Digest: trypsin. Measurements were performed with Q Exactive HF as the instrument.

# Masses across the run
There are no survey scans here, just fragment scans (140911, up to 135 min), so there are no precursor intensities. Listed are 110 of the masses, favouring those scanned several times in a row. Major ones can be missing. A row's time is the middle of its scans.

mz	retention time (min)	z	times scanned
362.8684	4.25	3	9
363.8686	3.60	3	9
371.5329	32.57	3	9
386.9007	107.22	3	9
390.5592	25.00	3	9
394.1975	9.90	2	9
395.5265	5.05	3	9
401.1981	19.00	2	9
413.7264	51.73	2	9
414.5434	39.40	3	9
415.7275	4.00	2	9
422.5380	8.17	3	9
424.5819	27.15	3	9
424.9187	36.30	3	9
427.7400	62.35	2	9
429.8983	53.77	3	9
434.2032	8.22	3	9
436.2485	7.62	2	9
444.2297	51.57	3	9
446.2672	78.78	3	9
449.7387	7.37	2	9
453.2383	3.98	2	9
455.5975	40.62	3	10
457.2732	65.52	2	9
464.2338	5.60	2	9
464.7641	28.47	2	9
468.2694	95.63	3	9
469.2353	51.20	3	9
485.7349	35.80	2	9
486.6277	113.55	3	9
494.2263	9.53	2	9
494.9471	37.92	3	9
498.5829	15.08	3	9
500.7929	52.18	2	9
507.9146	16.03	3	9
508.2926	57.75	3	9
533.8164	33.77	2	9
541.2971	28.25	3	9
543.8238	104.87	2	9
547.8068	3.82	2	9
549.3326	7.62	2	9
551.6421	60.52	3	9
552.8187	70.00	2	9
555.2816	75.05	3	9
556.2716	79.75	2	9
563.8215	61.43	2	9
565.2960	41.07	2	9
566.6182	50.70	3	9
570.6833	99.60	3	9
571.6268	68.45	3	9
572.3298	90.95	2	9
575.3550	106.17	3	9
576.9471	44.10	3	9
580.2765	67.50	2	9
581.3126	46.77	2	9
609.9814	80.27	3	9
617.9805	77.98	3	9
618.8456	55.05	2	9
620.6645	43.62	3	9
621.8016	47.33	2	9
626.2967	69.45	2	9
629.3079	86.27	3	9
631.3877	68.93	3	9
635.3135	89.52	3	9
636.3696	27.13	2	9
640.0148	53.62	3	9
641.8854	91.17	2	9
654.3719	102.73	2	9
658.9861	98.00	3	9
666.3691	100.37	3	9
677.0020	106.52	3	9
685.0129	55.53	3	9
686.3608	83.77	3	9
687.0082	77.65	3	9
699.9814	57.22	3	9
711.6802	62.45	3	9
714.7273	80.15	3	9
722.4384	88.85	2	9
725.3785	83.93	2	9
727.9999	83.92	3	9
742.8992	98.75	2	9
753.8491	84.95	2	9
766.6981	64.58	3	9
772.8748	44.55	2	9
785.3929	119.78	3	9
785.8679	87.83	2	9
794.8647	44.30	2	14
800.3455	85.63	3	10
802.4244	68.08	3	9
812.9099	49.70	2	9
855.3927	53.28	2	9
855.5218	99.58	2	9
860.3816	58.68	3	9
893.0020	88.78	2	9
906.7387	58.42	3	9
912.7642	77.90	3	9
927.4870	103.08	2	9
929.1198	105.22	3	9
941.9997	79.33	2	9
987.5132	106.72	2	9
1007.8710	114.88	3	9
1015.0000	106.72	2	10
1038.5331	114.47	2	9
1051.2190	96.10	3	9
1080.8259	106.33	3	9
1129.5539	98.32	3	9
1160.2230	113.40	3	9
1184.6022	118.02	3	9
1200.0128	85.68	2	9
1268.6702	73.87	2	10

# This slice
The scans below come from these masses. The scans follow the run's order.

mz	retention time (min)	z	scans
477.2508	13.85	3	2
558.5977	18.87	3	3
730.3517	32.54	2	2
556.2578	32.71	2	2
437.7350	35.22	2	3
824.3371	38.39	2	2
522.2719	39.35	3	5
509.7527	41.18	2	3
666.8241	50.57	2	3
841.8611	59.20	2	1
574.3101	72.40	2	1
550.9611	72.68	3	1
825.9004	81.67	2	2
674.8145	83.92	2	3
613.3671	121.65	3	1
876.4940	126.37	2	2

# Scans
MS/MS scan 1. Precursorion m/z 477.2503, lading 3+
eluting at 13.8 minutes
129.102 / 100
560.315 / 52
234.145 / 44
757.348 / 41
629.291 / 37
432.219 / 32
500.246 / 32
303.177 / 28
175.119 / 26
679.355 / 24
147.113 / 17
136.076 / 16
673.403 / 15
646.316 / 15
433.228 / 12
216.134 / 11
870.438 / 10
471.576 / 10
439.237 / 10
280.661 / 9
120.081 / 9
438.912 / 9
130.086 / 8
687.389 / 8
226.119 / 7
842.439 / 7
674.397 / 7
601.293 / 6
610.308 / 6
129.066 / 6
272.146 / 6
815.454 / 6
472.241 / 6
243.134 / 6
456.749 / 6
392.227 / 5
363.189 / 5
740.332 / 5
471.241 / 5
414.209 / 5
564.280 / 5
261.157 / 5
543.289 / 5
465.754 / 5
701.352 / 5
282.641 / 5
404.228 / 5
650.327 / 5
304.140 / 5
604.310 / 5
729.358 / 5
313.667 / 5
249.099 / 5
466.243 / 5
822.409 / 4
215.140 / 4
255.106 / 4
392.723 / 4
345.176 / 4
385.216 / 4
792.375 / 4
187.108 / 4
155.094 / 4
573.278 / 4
Fragment annotation:
175.119 y1 +R
303.177 y2 +Q
432.219 y3 +E
560.315 y4 +K
280.661 y4(2+)
673.403 y5 +I
465.754 y7(2+) +EQ
438.912 y10(3+) +RLD
385.216 b3 +DRL
500.246 b4 +D
629.291 b5 +E
757.348 b6 +Q
870.438 b7 +I
414.209 y3-H2O
543.289 y4-NH3
272.146 y4-NH3(2+)
392.227 y6-H2O(2+)
392.723 y6-NH3(2+)
456.749 y7-H2O(2+)
255.106 b2-NH3
601.293 a5
842.439 a7
471.576 prec-NH3(3+)
Call: DRLDEQIKEQR (near certain)

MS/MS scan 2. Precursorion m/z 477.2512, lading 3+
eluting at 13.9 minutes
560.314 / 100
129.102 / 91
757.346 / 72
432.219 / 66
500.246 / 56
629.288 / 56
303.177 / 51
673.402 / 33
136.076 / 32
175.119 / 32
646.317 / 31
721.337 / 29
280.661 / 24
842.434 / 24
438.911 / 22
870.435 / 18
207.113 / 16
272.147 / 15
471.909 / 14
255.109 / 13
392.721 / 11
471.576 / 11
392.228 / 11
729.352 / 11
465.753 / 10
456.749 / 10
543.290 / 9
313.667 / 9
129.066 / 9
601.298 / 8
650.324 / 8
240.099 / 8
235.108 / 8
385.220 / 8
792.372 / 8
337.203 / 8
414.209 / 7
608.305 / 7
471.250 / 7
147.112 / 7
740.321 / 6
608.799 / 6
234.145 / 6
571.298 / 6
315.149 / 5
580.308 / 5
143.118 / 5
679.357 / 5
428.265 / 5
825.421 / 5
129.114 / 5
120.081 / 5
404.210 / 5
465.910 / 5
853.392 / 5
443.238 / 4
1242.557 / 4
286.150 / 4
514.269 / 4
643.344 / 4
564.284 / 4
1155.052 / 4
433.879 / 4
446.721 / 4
The same precursor as scan 1 and at about the same time. Shared peaks include that scan's y1, y2, y3, y4, y4(2+), y5, y7(2+) and y10(3+).
Fragment annotation:
175.119 y1 +R
303.177 y2 +Q
432.219 y3 +E
560.314 y4 +K
280.661 y4(2+)
673.402 y5 +I
337.203 y5(2+)
465.753 y7(2+) +EQ
438.911 y10(3+) +RLD
385.220 b3 +DRL
500.246 b4 +D
629.288 b5 +E
315.149 b5(2+)
757.346 b6 +Q
870.435 b7 +I
564.284 b9(2+) +KE
286.150 y2-NH3
414.209 y3-H2O
543.290 y4-NH3
272.147 y4-NH3(2+)
392.228 y6-H2O(2+)
392.721 y6-NH3(2+)
456.749 y7-H2O(2+)
571.298 y9-NH3(2+)
255.109 b2-NH3
740.321 b6-NH3
601.298 a5
729.352 a6
842.434 a7
471.250 prec-H2O(3+)
471.576 prec-NH3(3+)
129.114 immonium R
471.909 prec-NH3(3+) iso1
Call: DRLDEQIKEQR (near certain)

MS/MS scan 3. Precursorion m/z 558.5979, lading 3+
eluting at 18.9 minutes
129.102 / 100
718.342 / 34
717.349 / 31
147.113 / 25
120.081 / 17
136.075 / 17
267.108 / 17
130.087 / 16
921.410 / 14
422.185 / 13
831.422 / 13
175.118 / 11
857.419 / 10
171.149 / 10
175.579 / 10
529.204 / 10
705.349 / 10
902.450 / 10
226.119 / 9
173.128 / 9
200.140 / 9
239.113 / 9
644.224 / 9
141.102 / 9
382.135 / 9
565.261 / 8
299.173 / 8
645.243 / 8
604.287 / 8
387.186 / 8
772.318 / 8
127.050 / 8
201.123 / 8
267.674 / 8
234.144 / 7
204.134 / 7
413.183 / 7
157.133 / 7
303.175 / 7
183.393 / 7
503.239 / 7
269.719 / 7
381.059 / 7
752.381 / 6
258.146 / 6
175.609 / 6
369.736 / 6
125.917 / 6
Fragment annotation:
147.113 y1 +K
604.287 y5
718.342 y6 +N
831.422 y7 +I
902.450 y8 +A
267.108 b2 +HE
382.135 b3 +D
529.204 b4 +F
644.224 b5 +D
772.318 b6 +K
422.185 b7(2+) +A
129.102 y1-H2O
130.087 y1-NH3
258.146 y2-H2O
387.186 y3-H2O
413.183 b7-H2O(2+)
239.113 a2
299.173 int(AIN)
120.081 immonium F
Call: HEDFDKAINAQEEK (near certain)

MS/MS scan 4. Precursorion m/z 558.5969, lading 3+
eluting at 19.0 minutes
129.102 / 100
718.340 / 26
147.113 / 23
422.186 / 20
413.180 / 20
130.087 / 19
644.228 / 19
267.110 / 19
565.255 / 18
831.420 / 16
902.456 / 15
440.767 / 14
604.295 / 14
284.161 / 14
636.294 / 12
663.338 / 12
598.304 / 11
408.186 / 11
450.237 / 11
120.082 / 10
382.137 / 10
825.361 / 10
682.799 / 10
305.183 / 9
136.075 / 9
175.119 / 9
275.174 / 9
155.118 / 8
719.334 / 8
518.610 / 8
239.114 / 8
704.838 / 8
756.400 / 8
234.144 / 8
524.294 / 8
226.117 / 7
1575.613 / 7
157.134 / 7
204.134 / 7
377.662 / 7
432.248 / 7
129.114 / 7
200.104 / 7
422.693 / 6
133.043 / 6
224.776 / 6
Same precursor as scan 3 and at about the same time. Recurring here: scan 3's b3, b5, b7(2+), y1, y5, y6, y7 and y8.
Fragment annotation:
147.113 y1 +K
604.295 y5
718.340 y6 +N
831.420 y7 +I
902.456 y8 +A
267.110 b2 +HE
382.137 b3 +D
644.228 b5 +FD
422.186 b7(2+) +KA
129.102 y1-H2O
130.087 y1-NH3
377.662 b6-H2O(2+)
825.361 b7-H2O
413.180 b7-H2O(2+)
239.114 a2
120.082 immonium F
Call: HEDFDKAINAQEEK (near certain)

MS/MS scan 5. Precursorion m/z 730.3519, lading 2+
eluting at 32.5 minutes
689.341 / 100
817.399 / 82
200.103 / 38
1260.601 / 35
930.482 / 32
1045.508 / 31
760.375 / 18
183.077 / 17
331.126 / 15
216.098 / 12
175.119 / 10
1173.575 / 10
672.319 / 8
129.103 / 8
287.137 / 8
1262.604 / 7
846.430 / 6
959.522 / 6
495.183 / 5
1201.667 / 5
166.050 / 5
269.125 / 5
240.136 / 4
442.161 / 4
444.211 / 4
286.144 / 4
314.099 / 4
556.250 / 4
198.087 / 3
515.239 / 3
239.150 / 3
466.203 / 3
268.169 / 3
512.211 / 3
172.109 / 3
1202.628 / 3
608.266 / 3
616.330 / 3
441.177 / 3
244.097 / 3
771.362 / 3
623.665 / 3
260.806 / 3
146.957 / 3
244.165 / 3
Fragment annotation:
175.119 y1 +R
689.341 y6
760.375 y7 +A
817.399 y8 +G
930.482 y9 +L
1045.508 y10 +D
1173.575 y11 +Q
1260.601 y12 +S
200.103 b2 +AQ
287.137 b3 +S
771.362 b8
672.319 y6-NH3
183.077 b2-NH3
269.125 b3-H2O
512.211 b5-H2O
172.109 a2
198.087 int(QS-H2O)
216.098 int(QS)
331.126 int(SQD)
444.211 int(SQDL)
Call: AQSQDLGAPGSC[Carbamidomethyl]LR (near certain)

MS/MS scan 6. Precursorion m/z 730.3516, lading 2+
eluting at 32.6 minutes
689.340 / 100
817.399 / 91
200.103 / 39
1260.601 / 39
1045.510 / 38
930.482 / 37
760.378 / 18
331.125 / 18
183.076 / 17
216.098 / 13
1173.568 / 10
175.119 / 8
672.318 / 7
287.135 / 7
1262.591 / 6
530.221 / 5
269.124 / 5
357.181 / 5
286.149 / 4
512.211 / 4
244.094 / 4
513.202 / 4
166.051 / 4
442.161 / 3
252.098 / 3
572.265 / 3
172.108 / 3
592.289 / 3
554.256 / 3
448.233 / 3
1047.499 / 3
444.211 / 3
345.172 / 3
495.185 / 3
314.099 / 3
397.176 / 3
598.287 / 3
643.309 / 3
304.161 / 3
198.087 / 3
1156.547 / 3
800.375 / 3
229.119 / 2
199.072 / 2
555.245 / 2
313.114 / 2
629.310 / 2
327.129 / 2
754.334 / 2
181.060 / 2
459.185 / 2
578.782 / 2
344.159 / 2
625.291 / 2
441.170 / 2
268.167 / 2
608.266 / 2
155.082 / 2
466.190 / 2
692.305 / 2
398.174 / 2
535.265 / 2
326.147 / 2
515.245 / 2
The same precursor as scan 5 and at about the same time. Recurring here: that scan's y1, y6, y7, y8, y9, y10, y11 and y12.
Fragment annotation:
175.119 y1 +R
448.233 y3 +C[Carbamidomethyl]L
535.265 y4 +S
592.289 y5 +G
689.340 y6 +P
760.378 y7 +A
817.399 y8 +G
930.482 y9 +L
1045.510 y10 +D
1173.568 y11 +Q
1260.601 y12 +S
200.103 b2 +AQ
287.135 b3 +S
530.221 b5 +QD
643.309 b6 +L
672.318 y6-NH3
800.375 y8-NH3
1156.547 y11-NH3
183.076 b2-NH3
269.124 b3-H2O
512.211 b5-H2O
625.291 b6-H2O
754.334 b8-NH3
172.108 a2
155.082 int(PG)
198.087 int(QS-H2O)
216.098 int(QS)
229.119 int(DL)
244.094 int(QD)
313.114 int(SQD-H2O)
326.147 int(QSQ-H2O)
331.125 int(SQD)
344.159 int(QSQ)
444.211 int(SQDL)
459.185 int(QSQD)
Call: AQSQDLGAPGSC[Carbamidomethyl]LR (near certain)

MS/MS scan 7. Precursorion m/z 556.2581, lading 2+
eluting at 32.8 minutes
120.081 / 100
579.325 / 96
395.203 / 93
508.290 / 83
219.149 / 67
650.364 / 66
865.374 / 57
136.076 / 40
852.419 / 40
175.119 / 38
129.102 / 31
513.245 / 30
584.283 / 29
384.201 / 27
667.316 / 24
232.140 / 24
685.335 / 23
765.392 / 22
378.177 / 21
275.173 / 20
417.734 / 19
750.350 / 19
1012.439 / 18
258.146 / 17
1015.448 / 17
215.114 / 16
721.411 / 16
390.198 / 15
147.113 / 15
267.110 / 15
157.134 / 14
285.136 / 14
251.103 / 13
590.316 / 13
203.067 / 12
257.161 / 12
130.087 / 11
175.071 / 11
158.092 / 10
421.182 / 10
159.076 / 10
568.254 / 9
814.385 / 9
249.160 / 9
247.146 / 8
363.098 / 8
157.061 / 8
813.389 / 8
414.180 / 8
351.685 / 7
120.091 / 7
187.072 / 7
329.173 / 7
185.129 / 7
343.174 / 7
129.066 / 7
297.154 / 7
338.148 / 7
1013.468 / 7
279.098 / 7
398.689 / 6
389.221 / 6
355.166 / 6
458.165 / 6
Fragment annotation:
147.113 y1 +K
275.173 y2 +Q
390.198 y3 +D
590.316 y5 +SL
750.350 y6 +C[Carbamidomethyl]
865.374 y7 +D
1012.439 y8 +F
247.146 b2 +VF
129.102 y1-H2O
130.087 y1-NH3
257.161 y2-H2O
258.146 y2-NH3
219.149 a2
363.098 int(DC[Carbamidomethyl]S)
120.081 immonium F
Call: VFDC[Carbamidomethyl]SLDQK (near certain)

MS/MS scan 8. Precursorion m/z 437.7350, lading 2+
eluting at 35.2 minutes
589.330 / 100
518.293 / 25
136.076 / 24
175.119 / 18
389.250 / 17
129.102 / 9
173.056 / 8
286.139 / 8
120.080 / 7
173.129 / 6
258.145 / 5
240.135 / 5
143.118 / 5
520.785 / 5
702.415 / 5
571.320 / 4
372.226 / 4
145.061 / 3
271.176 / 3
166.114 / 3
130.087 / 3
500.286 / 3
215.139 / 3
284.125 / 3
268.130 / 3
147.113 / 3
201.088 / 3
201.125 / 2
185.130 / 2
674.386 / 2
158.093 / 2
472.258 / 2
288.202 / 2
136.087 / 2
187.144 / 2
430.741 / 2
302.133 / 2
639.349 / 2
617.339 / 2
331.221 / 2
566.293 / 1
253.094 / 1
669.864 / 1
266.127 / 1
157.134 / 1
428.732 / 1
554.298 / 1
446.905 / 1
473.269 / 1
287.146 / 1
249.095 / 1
Fragment annotation:
175.119 y1 +R
288.202 y2 +L
389.250 y3 +T
518.293 y4 +E
589.330 y5 +A
702.415 y6 +I
173.056 b2 +DG
286.139 b3 +I
158.093 y1-NH3
271.176 y2-NH3
372.226 y3-NH3
500.286 y4-H2O
571.320 y5-H2O
268.130 b3-H2O
145.061 a2
258.145 a3
428.732 prec-H2O(2+)
157.134 int(IA-CO)
185.130 int(IA)
187.144 int(TL-CO)
201.088 int(AE)
215.139 int(TL)
284.125 int(AET-H2O)
302.133 int(AET)
Call: DGIAETLR (near certain)

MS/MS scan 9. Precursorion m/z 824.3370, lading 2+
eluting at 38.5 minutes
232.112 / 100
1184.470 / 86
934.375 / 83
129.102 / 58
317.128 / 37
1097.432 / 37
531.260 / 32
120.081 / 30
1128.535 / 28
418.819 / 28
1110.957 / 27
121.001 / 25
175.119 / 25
Fragment annotation:
175.119 y1 +R
531.260 y5
934.375 y9
1097.432 y10 +Y
1184.470 y11 +S
317.128 b3 +C[Carbamidomethyl]VG
232.112 a2
120.081 immonium F
Call: C[Carbamidomethyl]VGFSYGGC[Carbamidomethyl]EGNANR (very likely)

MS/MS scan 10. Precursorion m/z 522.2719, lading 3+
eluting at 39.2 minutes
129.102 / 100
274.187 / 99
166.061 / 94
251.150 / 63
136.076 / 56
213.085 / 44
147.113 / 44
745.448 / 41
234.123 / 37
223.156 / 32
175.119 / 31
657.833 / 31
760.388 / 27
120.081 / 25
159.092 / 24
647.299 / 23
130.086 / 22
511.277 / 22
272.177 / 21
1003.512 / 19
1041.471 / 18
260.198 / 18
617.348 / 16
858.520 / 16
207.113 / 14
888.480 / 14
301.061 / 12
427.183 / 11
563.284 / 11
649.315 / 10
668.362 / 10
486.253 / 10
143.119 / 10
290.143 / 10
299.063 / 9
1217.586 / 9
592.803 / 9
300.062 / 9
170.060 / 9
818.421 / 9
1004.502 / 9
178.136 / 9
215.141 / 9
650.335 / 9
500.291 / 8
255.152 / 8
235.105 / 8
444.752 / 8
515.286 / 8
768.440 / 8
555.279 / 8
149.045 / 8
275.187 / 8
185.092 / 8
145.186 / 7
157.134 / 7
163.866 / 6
Fragment annotation:
175.119 y1 +R
274.187 y2 +V
647.299 y5 +EED
760.388 y6 +L
888.480 y7 +K
1003.512 y8 +D
1217.586 y10 +DV
657.833 y11(2+) +P
251.150 b2 +IH
649.315 y11-NH3(2+)
223.156 a2
427.183 int(PDVD)
486.253 int(DKLE)
555.279 int(PDVDK)
668.362 int(PDVDKL)
Call: IHPDVDKLEEDVR (near certain)

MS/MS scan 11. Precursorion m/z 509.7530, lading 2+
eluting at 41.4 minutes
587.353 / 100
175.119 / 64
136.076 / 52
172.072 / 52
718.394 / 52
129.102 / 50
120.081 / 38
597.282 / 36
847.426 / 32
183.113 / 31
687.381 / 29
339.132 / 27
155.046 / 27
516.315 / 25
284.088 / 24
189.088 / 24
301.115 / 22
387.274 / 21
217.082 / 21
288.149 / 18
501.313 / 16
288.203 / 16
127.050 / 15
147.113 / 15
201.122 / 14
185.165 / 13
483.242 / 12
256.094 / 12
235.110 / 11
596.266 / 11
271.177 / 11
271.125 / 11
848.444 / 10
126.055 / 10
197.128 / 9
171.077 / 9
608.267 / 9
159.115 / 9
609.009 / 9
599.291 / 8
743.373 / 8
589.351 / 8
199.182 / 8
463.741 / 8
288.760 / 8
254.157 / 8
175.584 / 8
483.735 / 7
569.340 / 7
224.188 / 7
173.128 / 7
Fragment annotation:
175.119 y1 +R
288.203 y2 +L
387.274 y3 +V
516.315 y4 +E
587.353 y5 +A
718.394 y6 +M
172.072 b2 +GN
301.115 b3 +E
271.177 y2-NH3
569.340 y5-H2O
155.046 b2-NH3
284.088 b3-NH3
Call: GNEMAEVLR (near certain)

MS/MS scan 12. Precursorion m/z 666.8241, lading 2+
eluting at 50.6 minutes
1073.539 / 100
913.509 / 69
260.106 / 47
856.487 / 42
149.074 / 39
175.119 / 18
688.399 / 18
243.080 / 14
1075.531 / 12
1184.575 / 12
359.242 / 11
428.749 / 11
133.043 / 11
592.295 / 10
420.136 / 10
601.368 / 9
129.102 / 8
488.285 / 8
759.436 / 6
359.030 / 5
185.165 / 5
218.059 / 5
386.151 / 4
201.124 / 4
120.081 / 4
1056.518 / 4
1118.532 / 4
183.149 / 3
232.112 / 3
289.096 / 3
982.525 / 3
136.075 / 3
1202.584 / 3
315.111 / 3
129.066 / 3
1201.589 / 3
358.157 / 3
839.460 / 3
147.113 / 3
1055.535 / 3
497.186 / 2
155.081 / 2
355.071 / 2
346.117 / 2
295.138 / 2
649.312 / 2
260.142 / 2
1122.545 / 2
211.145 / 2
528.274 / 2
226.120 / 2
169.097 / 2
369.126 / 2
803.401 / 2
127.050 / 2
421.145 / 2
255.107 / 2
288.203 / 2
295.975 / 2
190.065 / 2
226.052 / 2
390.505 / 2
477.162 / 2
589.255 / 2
Fragment annotation:
175.119 y1 +R
288.203 y2 +I
359.242 y3 +A
488.285 y4 +E
601.368 y5 +L
688.399 y6 +S
759.436 y7 +A
856.487 y8 +P
428.749 y8(2+)
913.509 y9 +G
1073.539 y10 +C[Carbamidomethyl]
1201.589 y11 +Q
260.106 b2 +MQ
420.136 b3 +C[Carbamidomethyl]
477.162 b4 +G
839.460 y8-NH3
1055.535 y10-H2O
1056.518 y10-NH3
528.274 y10-H2O(2+)
1184.575 y11-NH3
592.295 y11-H2O(2+)
243.080 b2-NH3
232.112 a2
155.081 int(GP)
169.097 int(PA)
190.065 int(C[Carbamidomethyl]G-CO)
201.124 int(SL)
218.059 int(C[Carbamidomethyl]G)
226.120 int(GPA)
289.096 int(QC[Carbamidomethyl])
315.111 int(C[Carbamidomethyl]GP)
346.117 int(QC[Carbamidomethyl]G)
386.151 int(C[Carbamidomethyl]GPA)
133.043 immonium C(cam)
1202.584 y11 iso1
Call: MQC[Carbamidomethyl]GPASLEAIR (near certain)

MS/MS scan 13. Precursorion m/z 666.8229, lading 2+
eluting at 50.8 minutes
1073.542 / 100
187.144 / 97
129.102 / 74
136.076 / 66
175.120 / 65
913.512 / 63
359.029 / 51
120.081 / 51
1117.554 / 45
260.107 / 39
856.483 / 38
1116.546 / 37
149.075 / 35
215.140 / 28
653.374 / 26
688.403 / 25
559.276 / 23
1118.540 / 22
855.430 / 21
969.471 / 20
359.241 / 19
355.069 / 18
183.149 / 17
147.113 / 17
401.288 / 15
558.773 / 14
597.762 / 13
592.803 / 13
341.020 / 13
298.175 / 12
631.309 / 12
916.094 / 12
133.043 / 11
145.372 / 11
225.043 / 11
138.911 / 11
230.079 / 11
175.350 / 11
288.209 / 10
The same precursor as scan 12 and at about the same time. Shared peaks include that scan's b2, y1, y3, y6, y8, y9 and y10.
Fragment annotation:
175.120 y1 +R
359.241 y3 +AI
688.403 y6 +SLE
856.483 y8 +PA
913.512 y9 +G
1073.542 y10 +C[Carbamidomethyl]
260.107 b2 +MQ
133.043 immonium C(cam)
Call: MQC[Carbamidomethyl]GPASLEAIR (near certain)

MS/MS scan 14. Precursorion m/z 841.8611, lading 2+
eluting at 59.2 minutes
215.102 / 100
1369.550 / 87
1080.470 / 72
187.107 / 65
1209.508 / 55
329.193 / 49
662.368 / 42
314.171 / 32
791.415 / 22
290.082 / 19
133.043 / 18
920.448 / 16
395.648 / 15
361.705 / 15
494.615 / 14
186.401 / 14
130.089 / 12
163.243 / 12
Fragment annotation:
329.193 y3 +GPR
662.368 y6 +GYL
791.415 y7 +E
920.448 y8 +E
1080.470 y9 +C[Carbamidomethyl]
1209.508 y10 +E
1369.550 y11 +C[Carbamidomethyl]
215.102 b2 +DV
314.171 b3 +V
187.107 a2
290.082 int(C[Carbamidomethyl]E)
133.043 immonium C(cam)
Call: DVVC[Carbamidomethyl]EC[Carbamidomethyl]EEGYLGPR (near certain)

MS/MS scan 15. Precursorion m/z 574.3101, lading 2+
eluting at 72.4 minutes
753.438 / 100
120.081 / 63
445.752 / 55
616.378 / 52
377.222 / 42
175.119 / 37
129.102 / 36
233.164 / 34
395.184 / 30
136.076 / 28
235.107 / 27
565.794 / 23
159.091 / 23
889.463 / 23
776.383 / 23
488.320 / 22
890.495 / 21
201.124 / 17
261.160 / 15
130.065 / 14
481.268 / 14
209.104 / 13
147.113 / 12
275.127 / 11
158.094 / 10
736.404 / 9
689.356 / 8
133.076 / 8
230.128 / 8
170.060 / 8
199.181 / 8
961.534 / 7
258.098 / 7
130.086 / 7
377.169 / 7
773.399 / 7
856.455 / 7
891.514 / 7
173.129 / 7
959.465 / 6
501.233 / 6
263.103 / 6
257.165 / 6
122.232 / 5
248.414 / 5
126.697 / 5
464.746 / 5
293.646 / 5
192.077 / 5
Fragment annotation:
175.119 y1 +R
488.320 y4 +LTV
616.378 y5 +Q
753.438 y6 +H
377.222 y6(2+)
890.495 y7 +H
445.752 y7(2+)
961.534 y8 +A
481.268 y8(2+)
395.184 b3 +WAH
158.094 y1-NH3
257.165 y2-NH3
736.404 y6-NH3
377.169 b3-H2O
230.128 a2
565.794 prec-NH3(2+)
173.129 int(TV-CO)
201.124 int(TV)
209.104 int(AH)
275.127 int(HH)
159.091 immonium W
Call: WAHHQLTVR (near certain)

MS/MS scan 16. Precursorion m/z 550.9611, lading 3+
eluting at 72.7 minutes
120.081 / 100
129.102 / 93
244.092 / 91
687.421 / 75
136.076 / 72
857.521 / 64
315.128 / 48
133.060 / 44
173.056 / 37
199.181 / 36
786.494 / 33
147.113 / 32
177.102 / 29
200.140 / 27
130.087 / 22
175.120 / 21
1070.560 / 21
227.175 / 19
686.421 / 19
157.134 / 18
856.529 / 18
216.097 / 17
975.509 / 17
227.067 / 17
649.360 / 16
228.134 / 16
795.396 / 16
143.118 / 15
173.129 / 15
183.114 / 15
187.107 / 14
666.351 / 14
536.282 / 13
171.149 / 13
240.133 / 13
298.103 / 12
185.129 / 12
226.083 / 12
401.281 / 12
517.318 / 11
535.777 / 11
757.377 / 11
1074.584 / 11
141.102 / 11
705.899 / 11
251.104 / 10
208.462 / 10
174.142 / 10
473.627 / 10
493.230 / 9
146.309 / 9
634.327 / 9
Fragment annotation: nothing assigned
Call: no reliable match

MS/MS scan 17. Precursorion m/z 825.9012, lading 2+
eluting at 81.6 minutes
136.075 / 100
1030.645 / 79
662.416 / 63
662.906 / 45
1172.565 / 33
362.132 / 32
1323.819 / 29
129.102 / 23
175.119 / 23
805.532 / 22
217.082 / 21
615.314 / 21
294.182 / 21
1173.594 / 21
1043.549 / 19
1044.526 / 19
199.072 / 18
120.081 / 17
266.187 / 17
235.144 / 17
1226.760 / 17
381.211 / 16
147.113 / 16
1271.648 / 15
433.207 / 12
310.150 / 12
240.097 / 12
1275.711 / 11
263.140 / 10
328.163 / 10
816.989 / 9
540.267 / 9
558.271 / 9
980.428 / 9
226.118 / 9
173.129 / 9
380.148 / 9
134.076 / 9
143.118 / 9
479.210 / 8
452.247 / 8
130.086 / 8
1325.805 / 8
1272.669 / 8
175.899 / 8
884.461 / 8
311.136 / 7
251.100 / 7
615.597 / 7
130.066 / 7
Fragment annotation:
147.113 y1 +K
381.211 y3 +YA
452.247 y4 +A
615.314 y5 +Y
1043.549 y9
1172.565 y10 +E
1271.648 y11 +V
217.082 b2 +ES
380.148 b3 +Y
479.210 b4 +V
129.102 y1-H2O
130.086 y1-NH3
199.072 b2-H2O
362.132 b3-H2O
136.075 immonium Y
Call: ESYVESELVYAYAK (near certain)

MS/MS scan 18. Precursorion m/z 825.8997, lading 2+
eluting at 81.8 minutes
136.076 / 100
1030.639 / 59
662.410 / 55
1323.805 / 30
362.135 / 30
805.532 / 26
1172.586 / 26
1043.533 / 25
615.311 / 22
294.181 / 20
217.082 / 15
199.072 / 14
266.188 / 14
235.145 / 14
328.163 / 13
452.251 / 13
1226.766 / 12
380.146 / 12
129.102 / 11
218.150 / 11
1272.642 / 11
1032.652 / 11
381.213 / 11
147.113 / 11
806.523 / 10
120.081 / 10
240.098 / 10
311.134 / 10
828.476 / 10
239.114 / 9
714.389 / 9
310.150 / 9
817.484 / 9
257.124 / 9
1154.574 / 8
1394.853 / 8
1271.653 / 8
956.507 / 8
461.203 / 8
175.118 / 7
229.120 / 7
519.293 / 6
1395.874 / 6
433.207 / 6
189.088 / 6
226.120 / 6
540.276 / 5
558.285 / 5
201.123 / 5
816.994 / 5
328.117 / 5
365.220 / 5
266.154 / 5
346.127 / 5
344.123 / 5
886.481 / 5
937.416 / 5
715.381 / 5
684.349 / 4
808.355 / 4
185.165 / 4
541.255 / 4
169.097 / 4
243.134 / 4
Same precursor as scan 17 and at about the same time. The peaks in common include scan 17's b3, y1, y3, y4, y5, y9, y10 and y11.
Fragment annotation:
147.113 y1 +K
218.150 y2 +A
381.213 y3 +Y
452.251 y4 +A
615.311 y5 +Y
714.389 y6 +V
956.507 y8 +EL
1043.533 y9 +S
1172.586 y10 +E
1271.653 y11 +V
217.082 b2 +ES
380.146 b3 +Y
937.416 b8
129.102 y1-H2O
201.123 y2-NH3
1154.574 y10-H2O
199.072 b2-H2O
362.135 b3-H2O
461.203 b4-H2O
189.088 a2
229.120 int(VE)
243.134 int(EL)
328.117 int(ESE-H2O)
346.127 int(ESE)
136.076 immonium Y
Call: ESYVESELVYAYAK (near certain)

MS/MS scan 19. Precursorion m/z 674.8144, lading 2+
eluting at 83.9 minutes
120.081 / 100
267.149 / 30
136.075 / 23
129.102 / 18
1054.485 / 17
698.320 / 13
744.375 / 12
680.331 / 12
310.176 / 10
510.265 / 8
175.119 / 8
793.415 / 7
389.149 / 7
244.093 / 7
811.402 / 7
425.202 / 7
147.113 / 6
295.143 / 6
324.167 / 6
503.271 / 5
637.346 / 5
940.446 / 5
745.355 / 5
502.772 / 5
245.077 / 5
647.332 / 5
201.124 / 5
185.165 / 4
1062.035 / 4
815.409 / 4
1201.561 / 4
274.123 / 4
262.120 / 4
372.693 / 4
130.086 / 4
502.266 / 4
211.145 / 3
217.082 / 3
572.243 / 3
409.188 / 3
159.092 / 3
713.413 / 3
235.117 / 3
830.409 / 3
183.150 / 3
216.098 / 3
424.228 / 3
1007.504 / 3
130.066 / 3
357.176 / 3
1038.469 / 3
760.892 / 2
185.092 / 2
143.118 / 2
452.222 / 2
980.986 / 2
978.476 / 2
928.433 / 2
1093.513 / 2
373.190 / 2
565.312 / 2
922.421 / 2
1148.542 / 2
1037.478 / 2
Fragment annotation:
147.113 y1 +K
310.176 y2 +Y
425.202 y3 +D
698.320 y5 +C[Carbamidomethyl]L
811.402 y6 +L
940.446 y7 +E
1054.485 y8 +N
1201.561 y9 +F
295.143 b2 +FF
409.188 b3 +N
129.102 y1-H2O
130.086 y1-NH3
267.149 a2
216.098 int(NE-CO)
244.093 int(NE)
262.120 int(FN)
274.123 int(LC[Carbamidomethyl])
357.176 int(NEL)
389.149 int(C[Carbamidomethyl]LD)
120.081 immonium F
136.075 immonium Y
Call: FFNELC[Carbamidomethyl]LDYK (near certain)

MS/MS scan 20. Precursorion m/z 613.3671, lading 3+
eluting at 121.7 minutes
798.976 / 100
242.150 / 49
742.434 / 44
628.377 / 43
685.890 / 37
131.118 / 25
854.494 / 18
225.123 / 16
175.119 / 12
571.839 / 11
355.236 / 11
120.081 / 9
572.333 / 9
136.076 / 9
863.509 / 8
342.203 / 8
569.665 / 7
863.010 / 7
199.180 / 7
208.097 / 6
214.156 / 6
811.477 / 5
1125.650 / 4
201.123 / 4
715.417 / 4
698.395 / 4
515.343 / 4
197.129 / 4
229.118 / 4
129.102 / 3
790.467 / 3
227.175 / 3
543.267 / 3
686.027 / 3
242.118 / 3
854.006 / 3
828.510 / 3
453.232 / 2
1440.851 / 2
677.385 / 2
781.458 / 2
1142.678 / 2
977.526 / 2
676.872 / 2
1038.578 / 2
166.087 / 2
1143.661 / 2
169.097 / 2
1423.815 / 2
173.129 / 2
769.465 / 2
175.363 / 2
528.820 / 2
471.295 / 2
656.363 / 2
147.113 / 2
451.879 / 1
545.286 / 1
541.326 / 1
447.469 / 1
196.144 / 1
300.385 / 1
Fragment annotation:
175.119 y1 +R
515.343 y4 +AIR
715.417 y6 +AE
828.510 y7 +L
471.295 y8(2+) +I
1142.678 y10 +SN
571.839 y10(2+)
628.377 y11(2+) +I
685.890 y12(2+) +D
742.434 y13(2+) +I
798.976 y14(2+) +L
863.010 y15(2+) +Q
242.150 b2 +IQ
355.236 b3 +L
698.395 y6-NH3
811.477 y7-NH3
1125.650 y10-NH3
677.385 y12-NH3(2+)
790.467 y14-NH3(2+)
854.006 y15-H2O(2+)
854.494 y15-NH3(2+)
225.123 b2-NH3
214.156 a2
173.129 int(IS-CO)
199.180 int(LI-CO)
201.123 int(IS)
227.175 int(LI)
229.118 int(ID)
342.203 int(LID)
863.509 y15(2+) iso1
Call: IQLIDISNILAEAIRR (near certain)

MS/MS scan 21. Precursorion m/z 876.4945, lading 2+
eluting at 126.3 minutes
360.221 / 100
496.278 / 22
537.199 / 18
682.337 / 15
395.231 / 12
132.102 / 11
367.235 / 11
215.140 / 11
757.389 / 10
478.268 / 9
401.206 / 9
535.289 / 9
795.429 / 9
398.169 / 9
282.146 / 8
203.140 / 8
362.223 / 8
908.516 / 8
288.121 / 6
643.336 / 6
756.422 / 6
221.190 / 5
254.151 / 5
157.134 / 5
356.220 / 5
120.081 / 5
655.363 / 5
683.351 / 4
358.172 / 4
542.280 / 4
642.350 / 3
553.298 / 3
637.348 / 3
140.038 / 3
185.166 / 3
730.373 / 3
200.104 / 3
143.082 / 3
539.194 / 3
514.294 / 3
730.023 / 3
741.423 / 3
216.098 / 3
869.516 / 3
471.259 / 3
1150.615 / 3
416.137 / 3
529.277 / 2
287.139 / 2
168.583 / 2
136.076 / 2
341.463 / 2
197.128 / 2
Fragment annotation:
132.102 y1 +L
203.140 y2 +A
282.146 b3 +[Gln->pyro-Glu]-QAV
395.231 b4 +I
496.278 b5 +T
553.298 b6 +G
682.337 b7 +E
795.429 b8 +L
908.516 b9 +I
471.259 y6-H2O
478.268 b5-H2O
535.289 b6-H2O
254.151 a3
367.235 a4
200.104 int(GAA)
216.098 int(SGA)
288.121 int(TGE)
356.220 int(ELI)
401.206 int(ITGE)
Call: [Gln->pyro-Glu]-QAVITGELIEIISGAAAL (near certain)

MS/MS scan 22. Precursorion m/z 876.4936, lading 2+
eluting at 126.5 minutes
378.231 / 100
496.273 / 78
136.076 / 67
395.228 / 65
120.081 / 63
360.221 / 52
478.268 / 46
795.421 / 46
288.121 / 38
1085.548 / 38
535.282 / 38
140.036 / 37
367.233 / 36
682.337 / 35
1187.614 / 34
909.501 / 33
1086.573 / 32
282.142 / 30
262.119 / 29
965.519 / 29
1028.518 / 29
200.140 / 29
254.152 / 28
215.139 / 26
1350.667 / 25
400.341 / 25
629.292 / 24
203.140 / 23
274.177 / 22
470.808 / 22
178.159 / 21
Same precursor as scan 21 and at about the same time. The peaks in common include that scan's b3, b4, b5, b7, b8 and y2.
Fragment annotation:
203.140 y2 +AL
274.177 y3 +A
282.142 b3 +[Gln->pyro-Glu]-QAV
395.228 b4 +I
496.273 b5 +T
682.337 b7 +GE
795.421 b8 +L
478.268 b5-H2O
535.282 b6-H2O
254.152 a3
367.233 a4
Call: [Gln->pyro-Glu]-QAVITGELIEIISGAAAL (very likely)

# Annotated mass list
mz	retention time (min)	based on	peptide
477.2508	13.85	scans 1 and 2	DRLDEQIKEQR
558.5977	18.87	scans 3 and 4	HEDFDKAINAQEEK
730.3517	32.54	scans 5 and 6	AQSQDLGAPGSC[Carbamidomethyl]LR
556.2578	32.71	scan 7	VFDC[Carbamidomethyl]SLDQK
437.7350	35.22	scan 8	DGIAETLR
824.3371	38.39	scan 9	C[Carbamidomethyl]VGFSYGGC[Carbamidomethyl]EGNANR
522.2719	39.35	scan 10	IHPDVDKLEEDVR
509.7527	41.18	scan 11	GNEMAEVLR
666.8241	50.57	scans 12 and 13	MQC[Carbamidomethyl]GPASLEAIR
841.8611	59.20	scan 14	DVVC[Carbamidomethyl]EC[Carbamidomethyl]EEGYLGPR
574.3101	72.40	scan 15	WAHHQLTVR
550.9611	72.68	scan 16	unlabelled
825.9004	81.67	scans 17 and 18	ESYVESELVYAYAK
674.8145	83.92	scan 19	FFNELC[Carbamidomethyl]LDYK
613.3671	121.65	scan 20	IQLIDISNILAEAIRR
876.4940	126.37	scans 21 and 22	[Gln->pyro-Glu]-QAVITGELIEIISGAAAL